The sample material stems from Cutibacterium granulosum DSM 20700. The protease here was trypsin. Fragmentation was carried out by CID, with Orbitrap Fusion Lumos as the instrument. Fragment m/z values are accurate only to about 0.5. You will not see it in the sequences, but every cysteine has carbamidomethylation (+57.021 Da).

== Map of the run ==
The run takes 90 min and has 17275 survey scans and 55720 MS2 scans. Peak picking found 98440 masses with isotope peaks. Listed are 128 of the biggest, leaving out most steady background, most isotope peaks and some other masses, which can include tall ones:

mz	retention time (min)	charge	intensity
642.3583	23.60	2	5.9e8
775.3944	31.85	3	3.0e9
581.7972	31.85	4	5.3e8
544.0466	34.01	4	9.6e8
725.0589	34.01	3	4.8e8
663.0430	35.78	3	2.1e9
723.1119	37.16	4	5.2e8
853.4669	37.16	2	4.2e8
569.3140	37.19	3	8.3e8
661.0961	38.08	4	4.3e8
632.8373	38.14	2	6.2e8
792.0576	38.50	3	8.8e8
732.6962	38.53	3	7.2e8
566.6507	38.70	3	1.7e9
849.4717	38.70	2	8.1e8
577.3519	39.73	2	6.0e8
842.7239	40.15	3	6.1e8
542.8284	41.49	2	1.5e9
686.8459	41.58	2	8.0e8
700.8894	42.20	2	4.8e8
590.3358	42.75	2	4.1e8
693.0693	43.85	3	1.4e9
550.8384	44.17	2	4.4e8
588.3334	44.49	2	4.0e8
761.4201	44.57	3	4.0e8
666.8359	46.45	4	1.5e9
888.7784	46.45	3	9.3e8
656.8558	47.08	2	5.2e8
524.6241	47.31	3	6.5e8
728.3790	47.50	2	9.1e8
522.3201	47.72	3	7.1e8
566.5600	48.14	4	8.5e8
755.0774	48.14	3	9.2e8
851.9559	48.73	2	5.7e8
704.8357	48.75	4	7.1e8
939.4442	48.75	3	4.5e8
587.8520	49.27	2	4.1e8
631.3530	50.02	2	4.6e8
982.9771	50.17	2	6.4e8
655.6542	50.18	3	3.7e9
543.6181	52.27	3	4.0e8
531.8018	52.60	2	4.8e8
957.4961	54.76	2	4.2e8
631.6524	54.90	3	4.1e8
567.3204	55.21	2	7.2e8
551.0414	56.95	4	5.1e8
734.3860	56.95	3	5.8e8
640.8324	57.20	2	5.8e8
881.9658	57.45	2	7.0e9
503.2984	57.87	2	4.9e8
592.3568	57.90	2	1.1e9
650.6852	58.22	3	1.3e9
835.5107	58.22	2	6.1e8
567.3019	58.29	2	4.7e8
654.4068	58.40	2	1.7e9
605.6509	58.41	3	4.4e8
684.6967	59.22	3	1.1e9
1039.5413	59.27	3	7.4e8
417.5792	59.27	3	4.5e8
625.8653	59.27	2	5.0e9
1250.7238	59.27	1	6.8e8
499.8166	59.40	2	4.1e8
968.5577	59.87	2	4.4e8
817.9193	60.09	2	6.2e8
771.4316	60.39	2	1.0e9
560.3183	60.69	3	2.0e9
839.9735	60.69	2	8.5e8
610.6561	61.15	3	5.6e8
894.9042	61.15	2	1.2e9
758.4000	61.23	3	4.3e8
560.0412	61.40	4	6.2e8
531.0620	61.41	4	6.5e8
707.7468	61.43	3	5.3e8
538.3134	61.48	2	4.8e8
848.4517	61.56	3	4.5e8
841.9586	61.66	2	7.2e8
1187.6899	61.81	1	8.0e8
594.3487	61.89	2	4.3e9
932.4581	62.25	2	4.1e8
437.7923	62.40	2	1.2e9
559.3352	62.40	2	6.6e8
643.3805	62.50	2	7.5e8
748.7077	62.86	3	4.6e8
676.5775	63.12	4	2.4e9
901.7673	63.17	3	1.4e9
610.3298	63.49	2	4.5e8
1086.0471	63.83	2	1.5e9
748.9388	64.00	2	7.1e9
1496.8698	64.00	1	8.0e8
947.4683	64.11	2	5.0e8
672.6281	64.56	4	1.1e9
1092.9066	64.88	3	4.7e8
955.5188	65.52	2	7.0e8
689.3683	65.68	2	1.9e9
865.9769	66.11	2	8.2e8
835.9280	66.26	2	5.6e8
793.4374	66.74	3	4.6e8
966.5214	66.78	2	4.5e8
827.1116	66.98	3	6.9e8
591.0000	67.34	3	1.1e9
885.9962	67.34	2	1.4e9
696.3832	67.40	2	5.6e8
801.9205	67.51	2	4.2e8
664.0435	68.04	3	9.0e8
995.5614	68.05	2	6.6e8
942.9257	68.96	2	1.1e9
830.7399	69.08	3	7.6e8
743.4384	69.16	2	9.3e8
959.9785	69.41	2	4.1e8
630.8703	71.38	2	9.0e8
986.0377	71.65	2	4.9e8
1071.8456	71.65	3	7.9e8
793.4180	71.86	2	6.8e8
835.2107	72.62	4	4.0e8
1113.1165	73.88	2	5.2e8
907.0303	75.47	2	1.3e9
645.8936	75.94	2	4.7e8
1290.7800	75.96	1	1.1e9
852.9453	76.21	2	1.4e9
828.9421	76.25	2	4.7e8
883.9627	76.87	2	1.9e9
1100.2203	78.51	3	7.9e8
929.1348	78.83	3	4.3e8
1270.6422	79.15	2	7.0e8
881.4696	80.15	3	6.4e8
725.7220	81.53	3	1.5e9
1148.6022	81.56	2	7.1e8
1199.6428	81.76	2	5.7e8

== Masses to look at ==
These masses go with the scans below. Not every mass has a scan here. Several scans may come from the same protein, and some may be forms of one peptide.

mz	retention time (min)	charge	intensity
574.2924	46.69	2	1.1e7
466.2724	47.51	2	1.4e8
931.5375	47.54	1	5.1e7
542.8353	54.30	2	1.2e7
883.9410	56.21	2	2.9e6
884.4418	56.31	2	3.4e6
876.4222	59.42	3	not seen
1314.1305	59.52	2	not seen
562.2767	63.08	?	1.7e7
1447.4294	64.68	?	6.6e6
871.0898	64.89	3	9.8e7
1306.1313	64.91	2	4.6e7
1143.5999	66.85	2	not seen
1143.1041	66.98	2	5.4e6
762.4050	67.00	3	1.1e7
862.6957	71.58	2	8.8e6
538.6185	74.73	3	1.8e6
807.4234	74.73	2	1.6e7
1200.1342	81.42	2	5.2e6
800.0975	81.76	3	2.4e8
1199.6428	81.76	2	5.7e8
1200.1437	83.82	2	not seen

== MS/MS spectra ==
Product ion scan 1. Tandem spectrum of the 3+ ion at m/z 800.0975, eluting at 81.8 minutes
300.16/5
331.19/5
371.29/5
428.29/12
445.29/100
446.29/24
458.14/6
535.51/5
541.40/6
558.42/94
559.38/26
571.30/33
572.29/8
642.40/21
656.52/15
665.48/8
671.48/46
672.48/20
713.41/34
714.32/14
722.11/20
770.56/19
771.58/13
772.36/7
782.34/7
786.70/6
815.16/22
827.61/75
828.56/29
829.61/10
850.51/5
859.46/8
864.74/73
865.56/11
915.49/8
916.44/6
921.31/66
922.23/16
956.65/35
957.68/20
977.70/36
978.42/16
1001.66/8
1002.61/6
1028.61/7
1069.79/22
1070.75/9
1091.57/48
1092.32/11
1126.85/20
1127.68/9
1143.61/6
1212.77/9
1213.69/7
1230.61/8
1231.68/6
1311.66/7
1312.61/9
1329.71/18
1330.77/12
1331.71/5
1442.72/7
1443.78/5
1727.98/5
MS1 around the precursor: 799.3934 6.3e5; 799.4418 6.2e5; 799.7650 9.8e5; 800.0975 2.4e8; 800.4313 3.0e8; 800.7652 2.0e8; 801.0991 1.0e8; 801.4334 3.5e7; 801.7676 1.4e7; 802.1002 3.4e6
Peak annotations:
445.29 → y4
558.42 → y5
827.61 → y8
864.74 → b18²⁺
921.31 → b19²⁺
671.48 → y6
977.70 → b20²⁺
956.65 → y9
713.41 → b8
571.30 → b6
828.56 → y8 iso1
559.38 → y5 iso1
446.29 → y4 iso1
1069.79 → y10
815.16 → b17²⁺
642.40 → b7
957.68 → y9 iso1
722.11 → b15²⁺
672.48 → y6 iso1
1126.85 → b23²⁺
770.56 → y7
1329.71 → b14
656.52 → b14-H2O²⁺
714.32 → b8 iso1
1330.77 → b14 iso1
428.29 → y4-NH3
1070.75 → y10 iso1
915.49 → b10
665.48 → b14²⁺
1230.61 → b13
782.34 → b9-H2O
1028.61 → b11
1442.72 → b15
1311.66 → b14-H2O
541.40 → y5-NH3
786.70 → b16²⁺
916.44 → b10 iso1
1143.61 → b12
1231.68 → b13 iso1
331.19 → y3
535.51 → y10²⁺
1443.78 → b15 iso1
1727.98 → b18
Sequence: VGDDAIAASDIDSVLEGVLLNLAK - 99%
Protein: Methylmalonyl-CoA mutase small subunit (H641_07692, U1GBT3)

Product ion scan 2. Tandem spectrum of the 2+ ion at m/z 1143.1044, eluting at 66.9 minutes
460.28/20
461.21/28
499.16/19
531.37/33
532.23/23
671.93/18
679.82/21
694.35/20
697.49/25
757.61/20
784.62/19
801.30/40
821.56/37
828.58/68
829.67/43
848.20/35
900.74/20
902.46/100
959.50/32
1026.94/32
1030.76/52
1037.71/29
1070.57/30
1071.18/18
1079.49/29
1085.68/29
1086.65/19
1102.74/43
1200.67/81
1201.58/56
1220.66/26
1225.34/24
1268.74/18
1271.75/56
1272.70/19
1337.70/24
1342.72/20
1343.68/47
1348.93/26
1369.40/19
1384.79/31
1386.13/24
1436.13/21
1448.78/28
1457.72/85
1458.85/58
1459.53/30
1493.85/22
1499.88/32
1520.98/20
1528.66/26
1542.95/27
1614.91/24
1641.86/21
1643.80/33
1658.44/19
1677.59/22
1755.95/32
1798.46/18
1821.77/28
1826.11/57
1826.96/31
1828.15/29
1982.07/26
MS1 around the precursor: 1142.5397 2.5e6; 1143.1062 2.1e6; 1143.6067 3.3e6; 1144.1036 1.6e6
Peak annotations:
902.46 → b8
1457.72 → b14
1200.67 → b11
828.58 → y8
1458.85 → b14 iso1
1826.11 → b18
1271.75 → b12
1201.58 → b11 iso1
829.67 → y8 iso1
821.56 → b16²⁺
531.37 → y5
1826.96 → b18 iso1
1085.68 → y11
1528.66 → b15
1982.07 → a20
1641.86 → b16
1342.72 → b13
757.61 → y7
460.28 → y4
1272.70 → b12 iso1
671.93 → b13²⁺
Sequence: IEVSSRDDQAVAADALLAAIEK - 99%
Protein: Methylmalonyl-CoA mutase small subunit (H641_07692, U1GBT3)

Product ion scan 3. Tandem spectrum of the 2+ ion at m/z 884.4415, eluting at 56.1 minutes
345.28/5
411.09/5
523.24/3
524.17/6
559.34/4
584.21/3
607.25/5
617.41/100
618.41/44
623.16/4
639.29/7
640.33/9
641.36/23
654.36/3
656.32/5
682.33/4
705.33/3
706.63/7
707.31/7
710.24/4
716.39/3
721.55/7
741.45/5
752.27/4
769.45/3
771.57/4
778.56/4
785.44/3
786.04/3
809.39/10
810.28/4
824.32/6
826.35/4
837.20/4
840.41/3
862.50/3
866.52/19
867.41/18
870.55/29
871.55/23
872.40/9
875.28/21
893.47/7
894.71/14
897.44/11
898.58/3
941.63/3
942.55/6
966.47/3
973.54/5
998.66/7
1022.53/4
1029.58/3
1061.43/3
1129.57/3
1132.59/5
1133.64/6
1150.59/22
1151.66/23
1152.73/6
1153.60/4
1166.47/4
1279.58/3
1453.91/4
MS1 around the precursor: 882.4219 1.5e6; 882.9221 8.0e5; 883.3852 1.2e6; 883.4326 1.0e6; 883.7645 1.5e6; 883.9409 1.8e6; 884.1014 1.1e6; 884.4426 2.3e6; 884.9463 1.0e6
Peak annotations:
617.41 → y5
618.41 → y5 iso1
870.55 → y8
1150.59 → b12
875.28 → prec-H2O²⁺
897.44 → b9
809.39 → b8-NH3
998.66 → y10
639.29 → b6-NH3
1133.64 → b12-NH3
524.17 → b5-NH3
656.32 → b6
741.45 → a7
1132.59 → b12-H2O
826.35 → b8
810.28 → b8-NH3 iso1
523.24 → b5-H2O
769.45 → b7
941.63 → y9
966.47 → a10
898.58 → b9 iso1
716.39 → y6
Sequence: QDAPEDLGAPGVPPFTR with an M+1 precursor - 90%
Protein: Methylmalonyl-CoA mutase small subunit (H641_07692, U1GBT3)

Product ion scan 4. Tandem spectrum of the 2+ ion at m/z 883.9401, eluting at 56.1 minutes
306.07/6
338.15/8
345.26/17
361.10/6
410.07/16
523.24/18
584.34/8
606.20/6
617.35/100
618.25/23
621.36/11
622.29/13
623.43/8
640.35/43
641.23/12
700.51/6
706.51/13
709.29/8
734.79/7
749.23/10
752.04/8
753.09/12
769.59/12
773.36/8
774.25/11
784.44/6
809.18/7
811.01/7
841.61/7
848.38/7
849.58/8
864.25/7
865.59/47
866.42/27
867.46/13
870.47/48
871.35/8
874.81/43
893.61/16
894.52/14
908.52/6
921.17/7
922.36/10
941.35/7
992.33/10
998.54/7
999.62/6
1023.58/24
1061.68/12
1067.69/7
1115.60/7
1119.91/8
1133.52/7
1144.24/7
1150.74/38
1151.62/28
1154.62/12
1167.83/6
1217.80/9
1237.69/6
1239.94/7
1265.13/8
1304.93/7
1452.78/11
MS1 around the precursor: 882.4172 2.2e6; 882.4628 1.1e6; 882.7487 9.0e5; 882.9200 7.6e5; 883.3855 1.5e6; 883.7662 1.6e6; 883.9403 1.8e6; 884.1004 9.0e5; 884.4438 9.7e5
Peak annotations:
617.35 → y5
870.47 → y8
874.81 → prec-H2O²⁺
1150.74 → b12
1151.62 → b12 iso1
1023.58 → a11
618.25 → y5 iso1
523.24 → b5-H2O
769.59 → b7
1452.78 → y14
871.35 → y8 iso1
773.36 → y7
1133.52 → b12-NH3
998.54 → y10
811.01 → y16-H2O²⁺
Sequence: QDAPEDLGAPGVPPFTR - 90%
Protein: Methylmalonyl-CoA mutase small subunit (H641_07692, U1GBT3)

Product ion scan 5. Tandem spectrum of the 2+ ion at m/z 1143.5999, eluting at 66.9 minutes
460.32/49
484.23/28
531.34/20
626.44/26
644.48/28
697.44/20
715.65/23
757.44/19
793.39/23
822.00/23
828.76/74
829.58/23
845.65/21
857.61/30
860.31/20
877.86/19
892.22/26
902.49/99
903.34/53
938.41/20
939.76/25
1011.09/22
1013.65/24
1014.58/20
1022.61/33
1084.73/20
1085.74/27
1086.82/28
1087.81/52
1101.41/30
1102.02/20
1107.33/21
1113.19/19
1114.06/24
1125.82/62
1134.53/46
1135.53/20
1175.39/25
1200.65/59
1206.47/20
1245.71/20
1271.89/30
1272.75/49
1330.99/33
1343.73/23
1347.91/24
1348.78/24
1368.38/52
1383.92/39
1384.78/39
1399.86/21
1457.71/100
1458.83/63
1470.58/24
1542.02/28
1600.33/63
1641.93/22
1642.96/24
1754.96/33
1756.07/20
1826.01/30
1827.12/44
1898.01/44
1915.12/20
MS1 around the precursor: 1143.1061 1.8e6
Peak annotations:
1457.71 → b14
902.49 → b8
828.76 → y8
1458.83 → b14 iso1
1200.65 → b11
903.34 → b8 iso1
460.32 → y4
1134.53 → prec-H2O²⁺
1383.92 → y14
1384.78 → y14 iso1
1754.96 → b17
1826.01 → b18
1086.82 → y21²⁺
644.48 → y6
1085.74 → y11
626.44 → y6-H2O
1642.96 → b16 iso1
829.58 → y8 iso1
1641.93 → b16
1756.07 → b17 iso1
531.34 → y5
757.44 → y7
Sequence: IEVSSRDDQAVAADALLAAIEK with an M+1 precursor - 35% or IEVSSRDDQ(+0.98)AVAADALLAAIEK - 30%
The 1 Da shift has two readings: isotope or deamidation.
Protein: Methylmalonyl-CoA mutase small subunit (H641_07692, U1GBT3), if the peptide is right

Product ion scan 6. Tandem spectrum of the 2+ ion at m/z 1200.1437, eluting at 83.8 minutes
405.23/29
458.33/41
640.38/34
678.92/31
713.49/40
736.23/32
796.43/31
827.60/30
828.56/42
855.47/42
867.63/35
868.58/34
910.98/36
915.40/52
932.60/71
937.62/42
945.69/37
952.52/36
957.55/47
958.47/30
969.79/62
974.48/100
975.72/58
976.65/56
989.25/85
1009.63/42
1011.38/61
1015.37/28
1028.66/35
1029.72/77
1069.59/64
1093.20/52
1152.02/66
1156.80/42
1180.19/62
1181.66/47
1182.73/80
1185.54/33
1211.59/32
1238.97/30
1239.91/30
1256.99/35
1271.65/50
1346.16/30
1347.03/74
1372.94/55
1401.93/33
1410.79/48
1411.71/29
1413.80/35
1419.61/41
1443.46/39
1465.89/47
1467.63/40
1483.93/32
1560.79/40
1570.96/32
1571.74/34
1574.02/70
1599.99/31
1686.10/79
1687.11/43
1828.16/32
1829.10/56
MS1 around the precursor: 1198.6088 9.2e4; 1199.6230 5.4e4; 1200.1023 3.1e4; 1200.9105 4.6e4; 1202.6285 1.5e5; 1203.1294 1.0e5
Peak annotations:
1686.10 → y16
1069.59 → y10
915.40 → b10
1687.11 → y16 iso1
458.33 → b5
713.49 → b8
1028.66 → b11
1571.74 → b16
1828.16 → y18
1483.93 → y14
1238.97 → y12-NH3
827.60 → y8
405.23 → y8-H2O²⁺
Sequence: VGDDAIAASDIDSVLEGVLLNLAK with an M+1 precursor - 45% or VGDDAIAASDIDSVLEGVLLN(+0.98)LAK - 15%
The 1 Da shift has two readings: isotope or deamidation.
Protein: Methylmalonyl-CoA mutase small subunit (H641_07692, U1GBT3), if the peptide is right

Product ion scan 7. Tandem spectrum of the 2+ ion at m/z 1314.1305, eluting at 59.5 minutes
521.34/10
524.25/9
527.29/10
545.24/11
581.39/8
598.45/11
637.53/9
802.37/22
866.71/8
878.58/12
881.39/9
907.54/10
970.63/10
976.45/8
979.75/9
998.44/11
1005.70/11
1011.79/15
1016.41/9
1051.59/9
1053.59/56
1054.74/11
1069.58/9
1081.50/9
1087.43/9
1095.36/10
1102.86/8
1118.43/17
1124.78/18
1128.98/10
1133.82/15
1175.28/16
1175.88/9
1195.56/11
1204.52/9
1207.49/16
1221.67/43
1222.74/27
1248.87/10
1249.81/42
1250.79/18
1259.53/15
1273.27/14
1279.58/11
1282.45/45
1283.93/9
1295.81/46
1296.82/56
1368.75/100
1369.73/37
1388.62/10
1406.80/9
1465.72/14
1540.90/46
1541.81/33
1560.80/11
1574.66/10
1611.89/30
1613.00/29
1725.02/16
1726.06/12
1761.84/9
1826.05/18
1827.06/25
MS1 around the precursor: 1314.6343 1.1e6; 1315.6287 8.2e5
Peak annotations:
1368.75 → y11
1053.59 → y8
1540.90 → y13
1221.67 → y10
1369.73 → y11 iso1
1541.81 → y13 iso1
1611.89 → y14
1613.00 → y14 iso1
1222.74 → y10 iso1
802.37 → b7
1124.78 → y9
1826.05 → y16
1725.02 → y15
1207.49 → y21²⁺
1259.53 → b12
1133.82 → y20²⁺
1465.72 → y12-H2O
1726.06 → y15 iso1
998.44 → b9-H2O
1054.74 → y8 iso1
598.45 → y4
1388.62 → b13-H2O
1574.66 → b15
1069.58 → b10-H2O
1406.80 → b13
1087.43 → b10
1016.41 → b9
581.39 → y4-NH3
Sequence: VDM(+15.99)PETLTLAGDFPAPTQEQWHK - 99%
Protein: Methylmalonyl-CoA mutase small subunit (H641_07692, U1GBT3)

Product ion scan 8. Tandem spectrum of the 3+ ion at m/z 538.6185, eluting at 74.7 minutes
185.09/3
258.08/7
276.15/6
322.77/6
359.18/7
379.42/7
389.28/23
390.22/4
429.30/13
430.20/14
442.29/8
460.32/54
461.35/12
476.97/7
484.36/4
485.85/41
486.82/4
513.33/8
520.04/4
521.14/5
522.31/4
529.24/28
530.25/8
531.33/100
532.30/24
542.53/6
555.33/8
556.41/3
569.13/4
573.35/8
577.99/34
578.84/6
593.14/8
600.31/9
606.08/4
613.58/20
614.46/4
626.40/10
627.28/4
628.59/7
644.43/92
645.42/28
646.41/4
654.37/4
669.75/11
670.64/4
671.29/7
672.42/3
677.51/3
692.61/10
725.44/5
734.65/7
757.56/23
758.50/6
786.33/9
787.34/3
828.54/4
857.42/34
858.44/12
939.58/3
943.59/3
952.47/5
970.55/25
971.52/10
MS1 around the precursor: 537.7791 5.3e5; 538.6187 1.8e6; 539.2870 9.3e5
Compared with scan 2, this peptide measures about 671.36 Da lighter. Recurring here: that scan's y4, y5, y7 and y8. Shifted by that mass: scan 2's b11 to 529.24 (b5 here), b12 to 600.31 (b6 here), b13 to 671.29 (b7 here), b14 to 786.33 (b8 here), b15 to 857.42 (b9 here).
Peak annotations:
531.33 → y5
644.43 → y6
460.32 → y4
485.85 → b10²⁺
857.42 → b9
577.99 → b12²⁺
645.42 → y6 iso1
529.24 → b5
970.55 → b10
532.30 → y5 iso1
757.56 → y7
389.28 → y3
613.58 → b13²⁺
430.20 → b4
429.30 → b9²⁺
858.44 → b9 iso1
461.35 → y4 iso1
669.75 → b14²⁺
692.61 → y14²⁺
626.40 → y6-H2O
971.52 → b10 iso1
786.33 → b8
600.31 → b6
513.33 → y5-H2O
442.29 → y4-H2O
530.25 → b5 iso1
628.59 → y13²⁺
671.29 → b7
359.18 → b3
276.15 → y2
322.77 → y6²⁺
758.50 → y7 iso1
952.47 → b10-H2O
725.44 → b15-H2O²⁺
828.54 → y8
627.28 → y6-H2O iso1
654.37 → b7-NH3
390.22 → y3 iso1
787.34 → b8 iso1
943.59 → y9
672.42 → b7 iso1
Sequence: DDQAVAADALLAAIEK - 99%
Protein: Methylmalonyl-CoA mutase small subunit (H641_07692, U1GBT3)

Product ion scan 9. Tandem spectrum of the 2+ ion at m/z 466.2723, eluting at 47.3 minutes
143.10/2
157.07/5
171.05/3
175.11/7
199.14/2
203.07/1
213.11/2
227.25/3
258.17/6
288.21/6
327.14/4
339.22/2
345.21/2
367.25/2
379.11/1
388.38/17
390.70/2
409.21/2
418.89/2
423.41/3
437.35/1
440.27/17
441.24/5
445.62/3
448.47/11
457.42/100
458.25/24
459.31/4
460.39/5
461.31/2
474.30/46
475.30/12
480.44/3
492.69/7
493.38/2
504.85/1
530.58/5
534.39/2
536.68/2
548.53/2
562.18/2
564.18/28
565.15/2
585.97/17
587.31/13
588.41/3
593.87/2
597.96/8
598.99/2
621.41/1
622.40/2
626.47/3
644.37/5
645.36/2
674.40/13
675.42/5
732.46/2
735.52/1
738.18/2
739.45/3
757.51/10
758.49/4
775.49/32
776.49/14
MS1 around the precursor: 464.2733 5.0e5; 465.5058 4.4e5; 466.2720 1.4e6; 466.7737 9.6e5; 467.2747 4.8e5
Peak annotations:
457.42 → prec-H2O²⁺
474.30 → y3
775.49 → y6
388.38 → y6²⁺
440.27 → b5-H2O
776.49 → y6 iso1
674.40 → y5
587.31 → y4
475.30 → y3 iso1
757.51 → b7
175.11 → y1
288.21 → y2
258.17 → b3
644.37 → b6
675.42 → y5 iso1
441.24 → b5-H2O iso1
327.14 → b4-H2O
588.41 → y4 iso1
739.45 → b7-H2O
645.36 → b6 iso1
345.21 → b4
Sequence: GVTSIWLR - 99%
Protein: Methylmalonyl-CoA mutase small subunit (H641_07692, U1GBT3)

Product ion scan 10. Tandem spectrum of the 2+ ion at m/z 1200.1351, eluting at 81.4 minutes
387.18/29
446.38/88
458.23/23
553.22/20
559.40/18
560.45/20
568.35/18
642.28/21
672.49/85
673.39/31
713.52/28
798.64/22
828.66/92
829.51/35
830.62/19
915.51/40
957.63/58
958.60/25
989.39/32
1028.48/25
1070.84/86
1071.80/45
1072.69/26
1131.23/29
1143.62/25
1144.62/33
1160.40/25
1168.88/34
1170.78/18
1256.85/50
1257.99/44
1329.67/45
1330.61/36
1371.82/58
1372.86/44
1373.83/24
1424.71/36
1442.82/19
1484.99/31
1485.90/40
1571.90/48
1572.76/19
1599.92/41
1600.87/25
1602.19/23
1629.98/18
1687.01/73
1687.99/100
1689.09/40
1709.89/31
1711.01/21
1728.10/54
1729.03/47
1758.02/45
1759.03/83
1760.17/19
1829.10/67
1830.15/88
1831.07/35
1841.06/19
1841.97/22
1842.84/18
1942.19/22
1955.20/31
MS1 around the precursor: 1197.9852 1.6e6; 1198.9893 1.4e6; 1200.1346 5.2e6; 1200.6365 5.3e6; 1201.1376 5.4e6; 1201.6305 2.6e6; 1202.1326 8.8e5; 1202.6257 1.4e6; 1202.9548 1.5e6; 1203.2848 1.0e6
Relative to scan 1, this peptide measures about 0.98 Da heavier. The peaks in common include scan 1's b7, b8, b10, b11, b12, b14 and b15.
Peak annotations:
828.66 → y8
446.38 → y4
1830.15 → y18 iso1
1070.84 → y10
672.49 → y6
1687.01 → y16
1829.10 → y18
1371.82 → y13
957.63 → y9
1256.85 → y12
1571.90 → b16
1071.80 → y10 iso1
1329.67 → b14
1758.02 → y17
1372.86 → y13 iso1
1257.99 → y12 iso1
1599.92 → y15
915.51 → b10
1330.61 → b14 iso1
829.51 → y8 iso1
1484.99 → y14
1709.89 → b18-H2O
673.39 → y6 iso1
387.18 → b4
713.52 → b8
1028.48 → b11
1600.87 → y15 iso1
1143.62 → b12
958.60 → y9 iso1
458.23 → b5
1942.19 → y19
1841.97 → b19 iso1
642.28 → b7
1711.01 → b18-H2O iso1
553.22 → b6-H2O
1442.82 → b15
1572.76 → b16 iso1
1841.06 → b19
559.40 → y5
Sequence: VGDDAIAASDIDSVLEGVLLN(+0.98)LAK - 90%
Protein: Methylmalonyl-CoA mutase small subunit (H641_07692, U1GBT3)

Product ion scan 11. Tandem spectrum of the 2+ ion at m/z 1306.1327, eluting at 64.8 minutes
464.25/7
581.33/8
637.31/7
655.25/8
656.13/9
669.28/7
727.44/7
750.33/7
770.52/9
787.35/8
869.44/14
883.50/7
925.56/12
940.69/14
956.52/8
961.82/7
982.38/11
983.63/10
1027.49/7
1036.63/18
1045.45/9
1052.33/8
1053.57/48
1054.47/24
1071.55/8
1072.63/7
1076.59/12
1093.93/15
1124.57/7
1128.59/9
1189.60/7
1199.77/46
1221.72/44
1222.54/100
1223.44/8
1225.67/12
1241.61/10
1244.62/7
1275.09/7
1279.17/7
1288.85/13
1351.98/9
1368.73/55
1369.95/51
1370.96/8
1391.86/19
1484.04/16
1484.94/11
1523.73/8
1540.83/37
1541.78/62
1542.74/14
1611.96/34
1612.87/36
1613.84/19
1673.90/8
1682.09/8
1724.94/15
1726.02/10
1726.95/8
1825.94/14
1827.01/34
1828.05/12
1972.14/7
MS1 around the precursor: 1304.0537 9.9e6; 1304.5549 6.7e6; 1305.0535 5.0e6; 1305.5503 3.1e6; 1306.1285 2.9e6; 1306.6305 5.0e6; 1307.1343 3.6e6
Compared with scan 7, the neutral mass is about 16.00 Da lighter. Recurring here: that scan's y8, y9, y10, y11, y13, y14, y15 and y16. Shifted by that mass: that scan's b10 to 1071.55.
Peak annotations:
1368.73 → y11
1053.57 → y8
1221.72 → y10
1540.83 → y13
1612.87 → y14 iso1
1611.96 → y14
1054.47 → y8 iso1
1036.63 → y8-NH3
1724.94 → y15
1825.94 → y16
869.44 → b8-H2O
1225.67 → b12-H2O
1726.02 → y15 iso1
1128.59 → b11
1523.73 → y13-NH3
581.33 → y4-NH3
655.25 → b6-H2O
1071.55 → b10
956.52 → y7
727.44 → y5
1124.57 → y9
Sequence: VDMPETLTLAGDFPAPTQEQWHK - 99%
Protein: Methylmalonyl-CoA mutase small subunit (H641_07692, U1GBT3)

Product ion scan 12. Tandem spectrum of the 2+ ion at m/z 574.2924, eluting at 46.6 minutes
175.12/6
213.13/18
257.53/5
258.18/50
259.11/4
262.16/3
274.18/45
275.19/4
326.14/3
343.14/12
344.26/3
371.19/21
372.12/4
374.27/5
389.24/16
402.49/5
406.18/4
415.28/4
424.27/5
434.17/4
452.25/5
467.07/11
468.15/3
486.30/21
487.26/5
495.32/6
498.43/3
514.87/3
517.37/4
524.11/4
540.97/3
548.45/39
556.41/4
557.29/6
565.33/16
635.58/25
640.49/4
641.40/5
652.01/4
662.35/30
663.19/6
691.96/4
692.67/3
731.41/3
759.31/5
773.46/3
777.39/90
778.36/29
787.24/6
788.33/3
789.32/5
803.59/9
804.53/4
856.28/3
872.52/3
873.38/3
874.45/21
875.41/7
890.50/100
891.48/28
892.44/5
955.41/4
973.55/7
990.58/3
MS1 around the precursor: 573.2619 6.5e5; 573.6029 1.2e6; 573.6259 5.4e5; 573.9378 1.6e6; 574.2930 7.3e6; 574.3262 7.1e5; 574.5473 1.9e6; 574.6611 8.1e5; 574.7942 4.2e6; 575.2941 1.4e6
Peak annotations:
890.50 → y7
777.39 → y6
258.18 → b3
274.18 → y2
662.35 → y5
778.36 → y6 iso1
891.48 → y7 iso1
486.30 → b5
874.45 → b8
371.19 → b4
389.24 → y3
565.33 → prec-H2O²⁺
343.14 → a4
973.55 → b9
875.41 → b8 iso1
557.29 → y4-H2O
495.32 → y8²⁺
663.19 → y5 iso1
175.12 → y1
487.26 → b5 iso1
372.12 → b4 iso1
955.41 → b9-H2O
731.41 → a7
872.52 → y7-H2O
Sequence: TGVIDSWDVR - 99%
Protein: Methylmalonyl-CoA mutase small subunit (H641_07692, U1GBT3)

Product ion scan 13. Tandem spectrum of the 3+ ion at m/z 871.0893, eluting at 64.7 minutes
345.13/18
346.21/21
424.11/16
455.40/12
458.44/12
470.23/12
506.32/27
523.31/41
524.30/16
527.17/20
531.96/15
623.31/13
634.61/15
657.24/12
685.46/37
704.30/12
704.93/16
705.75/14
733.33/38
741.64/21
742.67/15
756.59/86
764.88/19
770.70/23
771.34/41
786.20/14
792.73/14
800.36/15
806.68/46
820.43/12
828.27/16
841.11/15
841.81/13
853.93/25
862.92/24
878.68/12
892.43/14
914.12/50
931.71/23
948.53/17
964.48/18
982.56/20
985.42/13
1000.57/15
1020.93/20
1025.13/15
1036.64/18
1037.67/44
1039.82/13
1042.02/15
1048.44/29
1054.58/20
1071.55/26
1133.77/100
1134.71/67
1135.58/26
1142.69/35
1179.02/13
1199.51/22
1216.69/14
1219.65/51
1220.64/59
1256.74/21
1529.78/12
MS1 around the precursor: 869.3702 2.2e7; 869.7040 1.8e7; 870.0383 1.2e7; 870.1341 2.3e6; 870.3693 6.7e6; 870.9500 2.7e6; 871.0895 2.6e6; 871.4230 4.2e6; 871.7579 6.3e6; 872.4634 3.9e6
Relative to scan 7, this peptide measures about 16.00 Da lighter. The peaks in common include scan 7's y20²⁺. Shifted by that mass, divided by the ion's charge: scan 7's b7 to 786.20, b9 to 1000.57, y21²⁺ to 1199.51.
Peak annotations:
1133.77 → y20²⁺
806.68 → y14²⁺
771.34 → y13²⁺
1071.55 → b10 or b20²⁺
862.92 → y15²⁺
1199.51 → y21²⁺
1256.74 → y22²⁺
346.21 → b3
1020.93 → y18²⁺
982.56 → b9-H2O
828.27 → b16²⁺
1000.57 → b9
786.20 → b7
470.23 → y3
Sequence: VDMPETLTLAGDFPAPTQEQWHK - 99%
Protein: Methylmalonyl-CoA mutase small subunit (H641_07692, U1GBT3)

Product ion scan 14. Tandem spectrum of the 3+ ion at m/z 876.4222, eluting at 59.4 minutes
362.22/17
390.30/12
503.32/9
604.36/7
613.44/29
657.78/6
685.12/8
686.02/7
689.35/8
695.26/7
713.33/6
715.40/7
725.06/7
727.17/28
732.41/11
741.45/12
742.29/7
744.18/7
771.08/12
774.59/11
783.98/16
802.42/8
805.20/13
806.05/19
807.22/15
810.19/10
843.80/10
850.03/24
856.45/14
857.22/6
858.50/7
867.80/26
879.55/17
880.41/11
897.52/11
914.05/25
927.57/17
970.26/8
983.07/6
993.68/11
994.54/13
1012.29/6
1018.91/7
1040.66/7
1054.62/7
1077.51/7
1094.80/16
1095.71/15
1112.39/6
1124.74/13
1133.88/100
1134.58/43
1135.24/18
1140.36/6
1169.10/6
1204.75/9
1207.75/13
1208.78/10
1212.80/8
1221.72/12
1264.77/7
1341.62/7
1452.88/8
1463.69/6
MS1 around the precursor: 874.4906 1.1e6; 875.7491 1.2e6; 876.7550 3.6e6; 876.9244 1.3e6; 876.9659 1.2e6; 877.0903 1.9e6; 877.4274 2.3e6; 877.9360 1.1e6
Same neutral mass as scan 7, at another charge and at about the same time. Shared peaks include that scan's b7, y9, y10 and y20²⁺.
Peak annotations:
1133.88 → y20²⁺
362.22 → b3
805.20 → y21³⁺
1124.74 → y9
1221.72 → y10
771.08 → y13²⁺
843.80 → y22³⁺
1204.75 → y10-NH3
689.35 → b6
685.12 → y11²⁺
802.42 → b7
970.26 → y17²⁺
1264.77 → y22²⁺
Sequence: VDM(+15.99)PETLTLAGDFPAPTQEQWHK - 99%
Protein: Methylmalonyl-CoA mutase small subunit (H641_07692, U1GBT3)

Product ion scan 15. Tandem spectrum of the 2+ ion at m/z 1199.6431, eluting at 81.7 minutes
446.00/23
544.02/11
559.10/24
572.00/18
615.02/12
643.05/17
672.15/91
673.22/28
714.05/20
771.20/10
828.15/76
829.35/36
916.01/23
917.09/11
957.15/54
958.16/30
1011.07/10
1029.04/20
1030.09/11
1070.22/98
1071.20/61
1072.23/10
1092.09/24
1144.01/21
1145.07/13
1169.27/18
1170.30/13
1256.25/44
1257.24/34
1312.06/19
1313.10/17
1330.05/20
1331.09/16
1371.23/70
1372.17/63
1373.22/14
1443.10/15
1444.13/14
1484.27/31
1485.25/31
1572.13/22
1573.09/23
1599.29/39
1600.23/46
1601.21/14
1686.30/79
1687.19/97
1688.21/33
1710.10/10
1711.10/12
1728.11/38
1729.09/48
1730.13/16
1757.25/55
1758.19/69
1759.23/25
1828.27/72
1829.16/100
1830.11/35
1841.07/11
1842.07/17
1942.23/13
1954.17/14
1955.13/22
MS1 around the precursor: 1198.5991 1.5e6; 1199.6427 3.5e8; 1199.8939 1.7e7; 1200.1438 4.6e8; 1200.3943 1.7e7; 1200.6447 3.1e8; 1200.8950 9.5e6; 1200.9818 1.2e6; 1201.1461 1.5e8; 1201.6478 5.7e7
Same neutral mass as scan 1, in a different charge state and at about the same time. Recurring here: that scan's b12, b14, b15 and b18.
Peak annotations:
1829.16 → y18 iso1
1687.19 → y16 iso1
1686.30 → y16
1828.27 → y18
1371.23 → y13
1758.19 → y17 iso1
1372.17 → y13 iso1
1757.25 → y17
1729.09 → b18 iso1
1600.23 → y15 iso1
1256.25 → y12
1599.29 → y15
1728.11 → b18
1257.24 → y12 iso1
1484.27 → y14
1485.25 → y14 iso1
1573.09 → b16 iso1
1572.13 → b16
1144.01 → b12
1330.05 → b14
1312.06 → b14-H2O
1313.10 → b14-H2O iso1
1331.09 → b14 iso1
1443.10 → b15
1444.13 → b15 iso1
1954.17 → b20
1145.07 → b12 iso1
1841.07 → b19
1710.10 → b18-H2O
Sequence: VGDDAIAASDIDSVLEGVLLNLAK - 99%
Protein: Methylmalonyl-CoA mutase small subunit (H641_07692, U1GBT3)

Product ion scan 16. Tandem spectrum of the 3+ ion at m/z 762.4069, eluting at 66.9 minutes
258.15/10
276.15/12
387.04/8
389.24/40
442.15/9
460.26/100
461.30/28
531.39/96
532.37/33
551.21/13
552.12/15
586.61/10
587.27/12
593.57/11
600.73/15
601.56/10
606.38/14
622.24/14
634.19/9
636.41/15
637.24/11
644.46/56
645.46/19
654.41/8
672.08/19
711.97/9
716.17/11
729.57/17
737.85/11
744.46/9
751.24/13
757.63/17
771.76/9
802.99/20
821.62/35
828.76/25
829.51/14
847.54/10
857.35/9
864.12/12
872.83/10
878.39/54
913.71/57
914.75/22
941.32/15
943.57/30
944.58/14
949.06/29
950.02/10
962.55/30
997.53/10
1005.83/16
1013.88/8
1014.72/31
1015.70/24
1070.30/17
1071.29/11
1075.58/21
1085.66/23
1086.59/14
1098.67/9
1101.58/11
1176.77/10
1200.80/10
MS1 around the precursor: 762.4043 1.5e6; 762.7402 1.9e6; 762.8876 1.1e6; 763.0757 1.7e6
Same neutral mass as scan 2, in a different charge state and at about the same time. Recurring here: scan 2's b13²⁺, b16²⁺, y4, y5, y7 and y11.
Peak annotations:
460.26 → y4
531.39 → y5
913.71 → b18²⁺
644.46 → y6
878.39 → b17²⁺
389.24 → y3
821.62 → b16²⁺
532.37 → y5 iso1
1014.72 → y10
943.57 → y9
949.06 → b19²⁺
461.30 → y4 iso1
1015.70 → y10 iso1
1085.66 → y11
645.46 → y6 iso1
672.08 → b13²⁺
1070.30 → b21²⁺
757.63 → y7
729.57 → b14²⁺
1005.83 → b20²⁺
636.41 → b12²⁺
944.58 → y9 iso1
276.15 → y2
1101.58 → b10
258.15 → y2-H2O
654.41 → b6-H2O
Sequence: IEVSSRDDQAVAADALLAAIEK - 99%
Protein: Methylmalonyl-CoA mutase small subunit (H641_07692, U1GBT3)

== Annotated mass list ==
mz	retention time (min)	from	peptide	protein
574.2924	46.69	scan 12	TGVIDSWDVR	Methylmalonyl-CoA mutase small subunit (U1GBT3)
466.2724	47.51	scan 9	GVTSIWLR	Methylmalonyl-CoA mutase small subunit (U1GBT3)
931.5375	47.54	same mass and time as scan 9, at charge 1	GVTSIWLR	Methylmalonyl-CoA mutase small subunit (U1GBT3)
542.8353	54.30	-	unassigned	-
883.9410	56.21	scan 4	QDAPEDLGAPGVPPFTR	Methylmalonyl-CoA mutase small subunit (U1GBT3)
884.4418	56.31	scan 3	QDAPEDLGAPGVPPFTR with an M+1 precursor	Methylmalonyl-CoA mutase small subunit (U1GBT3)
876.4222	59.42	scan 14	VDM(+15.99)PETLTLAGDFPAPTQEQWHK	Methylmalonyl-CoA mutase small subunit (U1GBT3)
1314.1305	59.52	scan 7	VDM(+15.99)PETLTLAGDFPAPTQEQWHK	Methylmalonyl-CoA mutase small subunit (U1GBT3)
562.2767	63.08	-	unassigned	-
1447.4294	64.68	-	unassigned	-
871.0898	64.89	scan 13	VDMPETLTLAGDFPAPTQEQWHK	Methylmalonyl-CoA mutase small subunit (U1GBT3)
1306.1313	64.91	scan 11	VDMPETLTLAGDFPAPTQEQWHK	Methylmalonyl-CoA mutase small subunit (U1GBT3)
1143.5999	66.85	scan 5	IEVSSRDDQAVAADALLAAIEK with an M+1 precursor (only a guess)	Methylmalonyl-CoA mutase small subunit (U1GBT3), if the peptide is right
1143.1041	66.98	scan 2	IEVSSRDDQAVAADALLAAIEK	Methylmalonyl-CoA mutase small subunit (U1GBT3)
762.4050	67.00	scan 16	IEVSSRDDQAVAADALLAAIEK	Methylmalonyl-CoA mutase small subunit (U1GBT3)
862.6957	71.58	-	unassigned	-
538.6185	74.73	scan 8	DDQAVAADALLAAIEK	Methylmalonyl-CoA mutase small subunit (U1GBT3)
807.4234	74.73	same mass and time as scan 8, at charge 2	DDQAVAADALLAAIEK	Methylmalonyl-CoA mutase small subunit (U1GBT3)
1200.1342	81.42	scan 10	VGDDAIAASDIDSVLEGVLLN(+0.98)LAK	Methylmalonyl-CoA mutase small subunit (U1GBT3)
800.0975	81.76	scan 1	VGDDAIAASDIDSVLEGVLLNLAK	Methylmalonyl-CoA mutase small subunit (U1GBT3)
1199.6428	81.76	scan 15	VGDDAIAASDIDSVLEGVLLNLAK	Methylmalonyl-CoA mutase small subunit (U1GBT3)
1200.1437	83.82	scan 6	VGDDAIAASDIDSVLEGVLLNLAK with an M+1 precursor (only a guess)	Methylmalonyl-CoA mutase small subunit (U1GBT3), if the peptide is right

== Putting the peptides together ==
- Scans 1, 2, 3, 4, 7, 8, 9, 10, 11, 12, 13, 14, 15 and 16: 7 peptides of Methylmalonyl-CoA mutase small subunit (H641_07692, U1GBT3). These scans cover residues 13-35, 77-93, 99-108 and 130-183 of its 635 residues. Scans 5 and 6 may belong here too.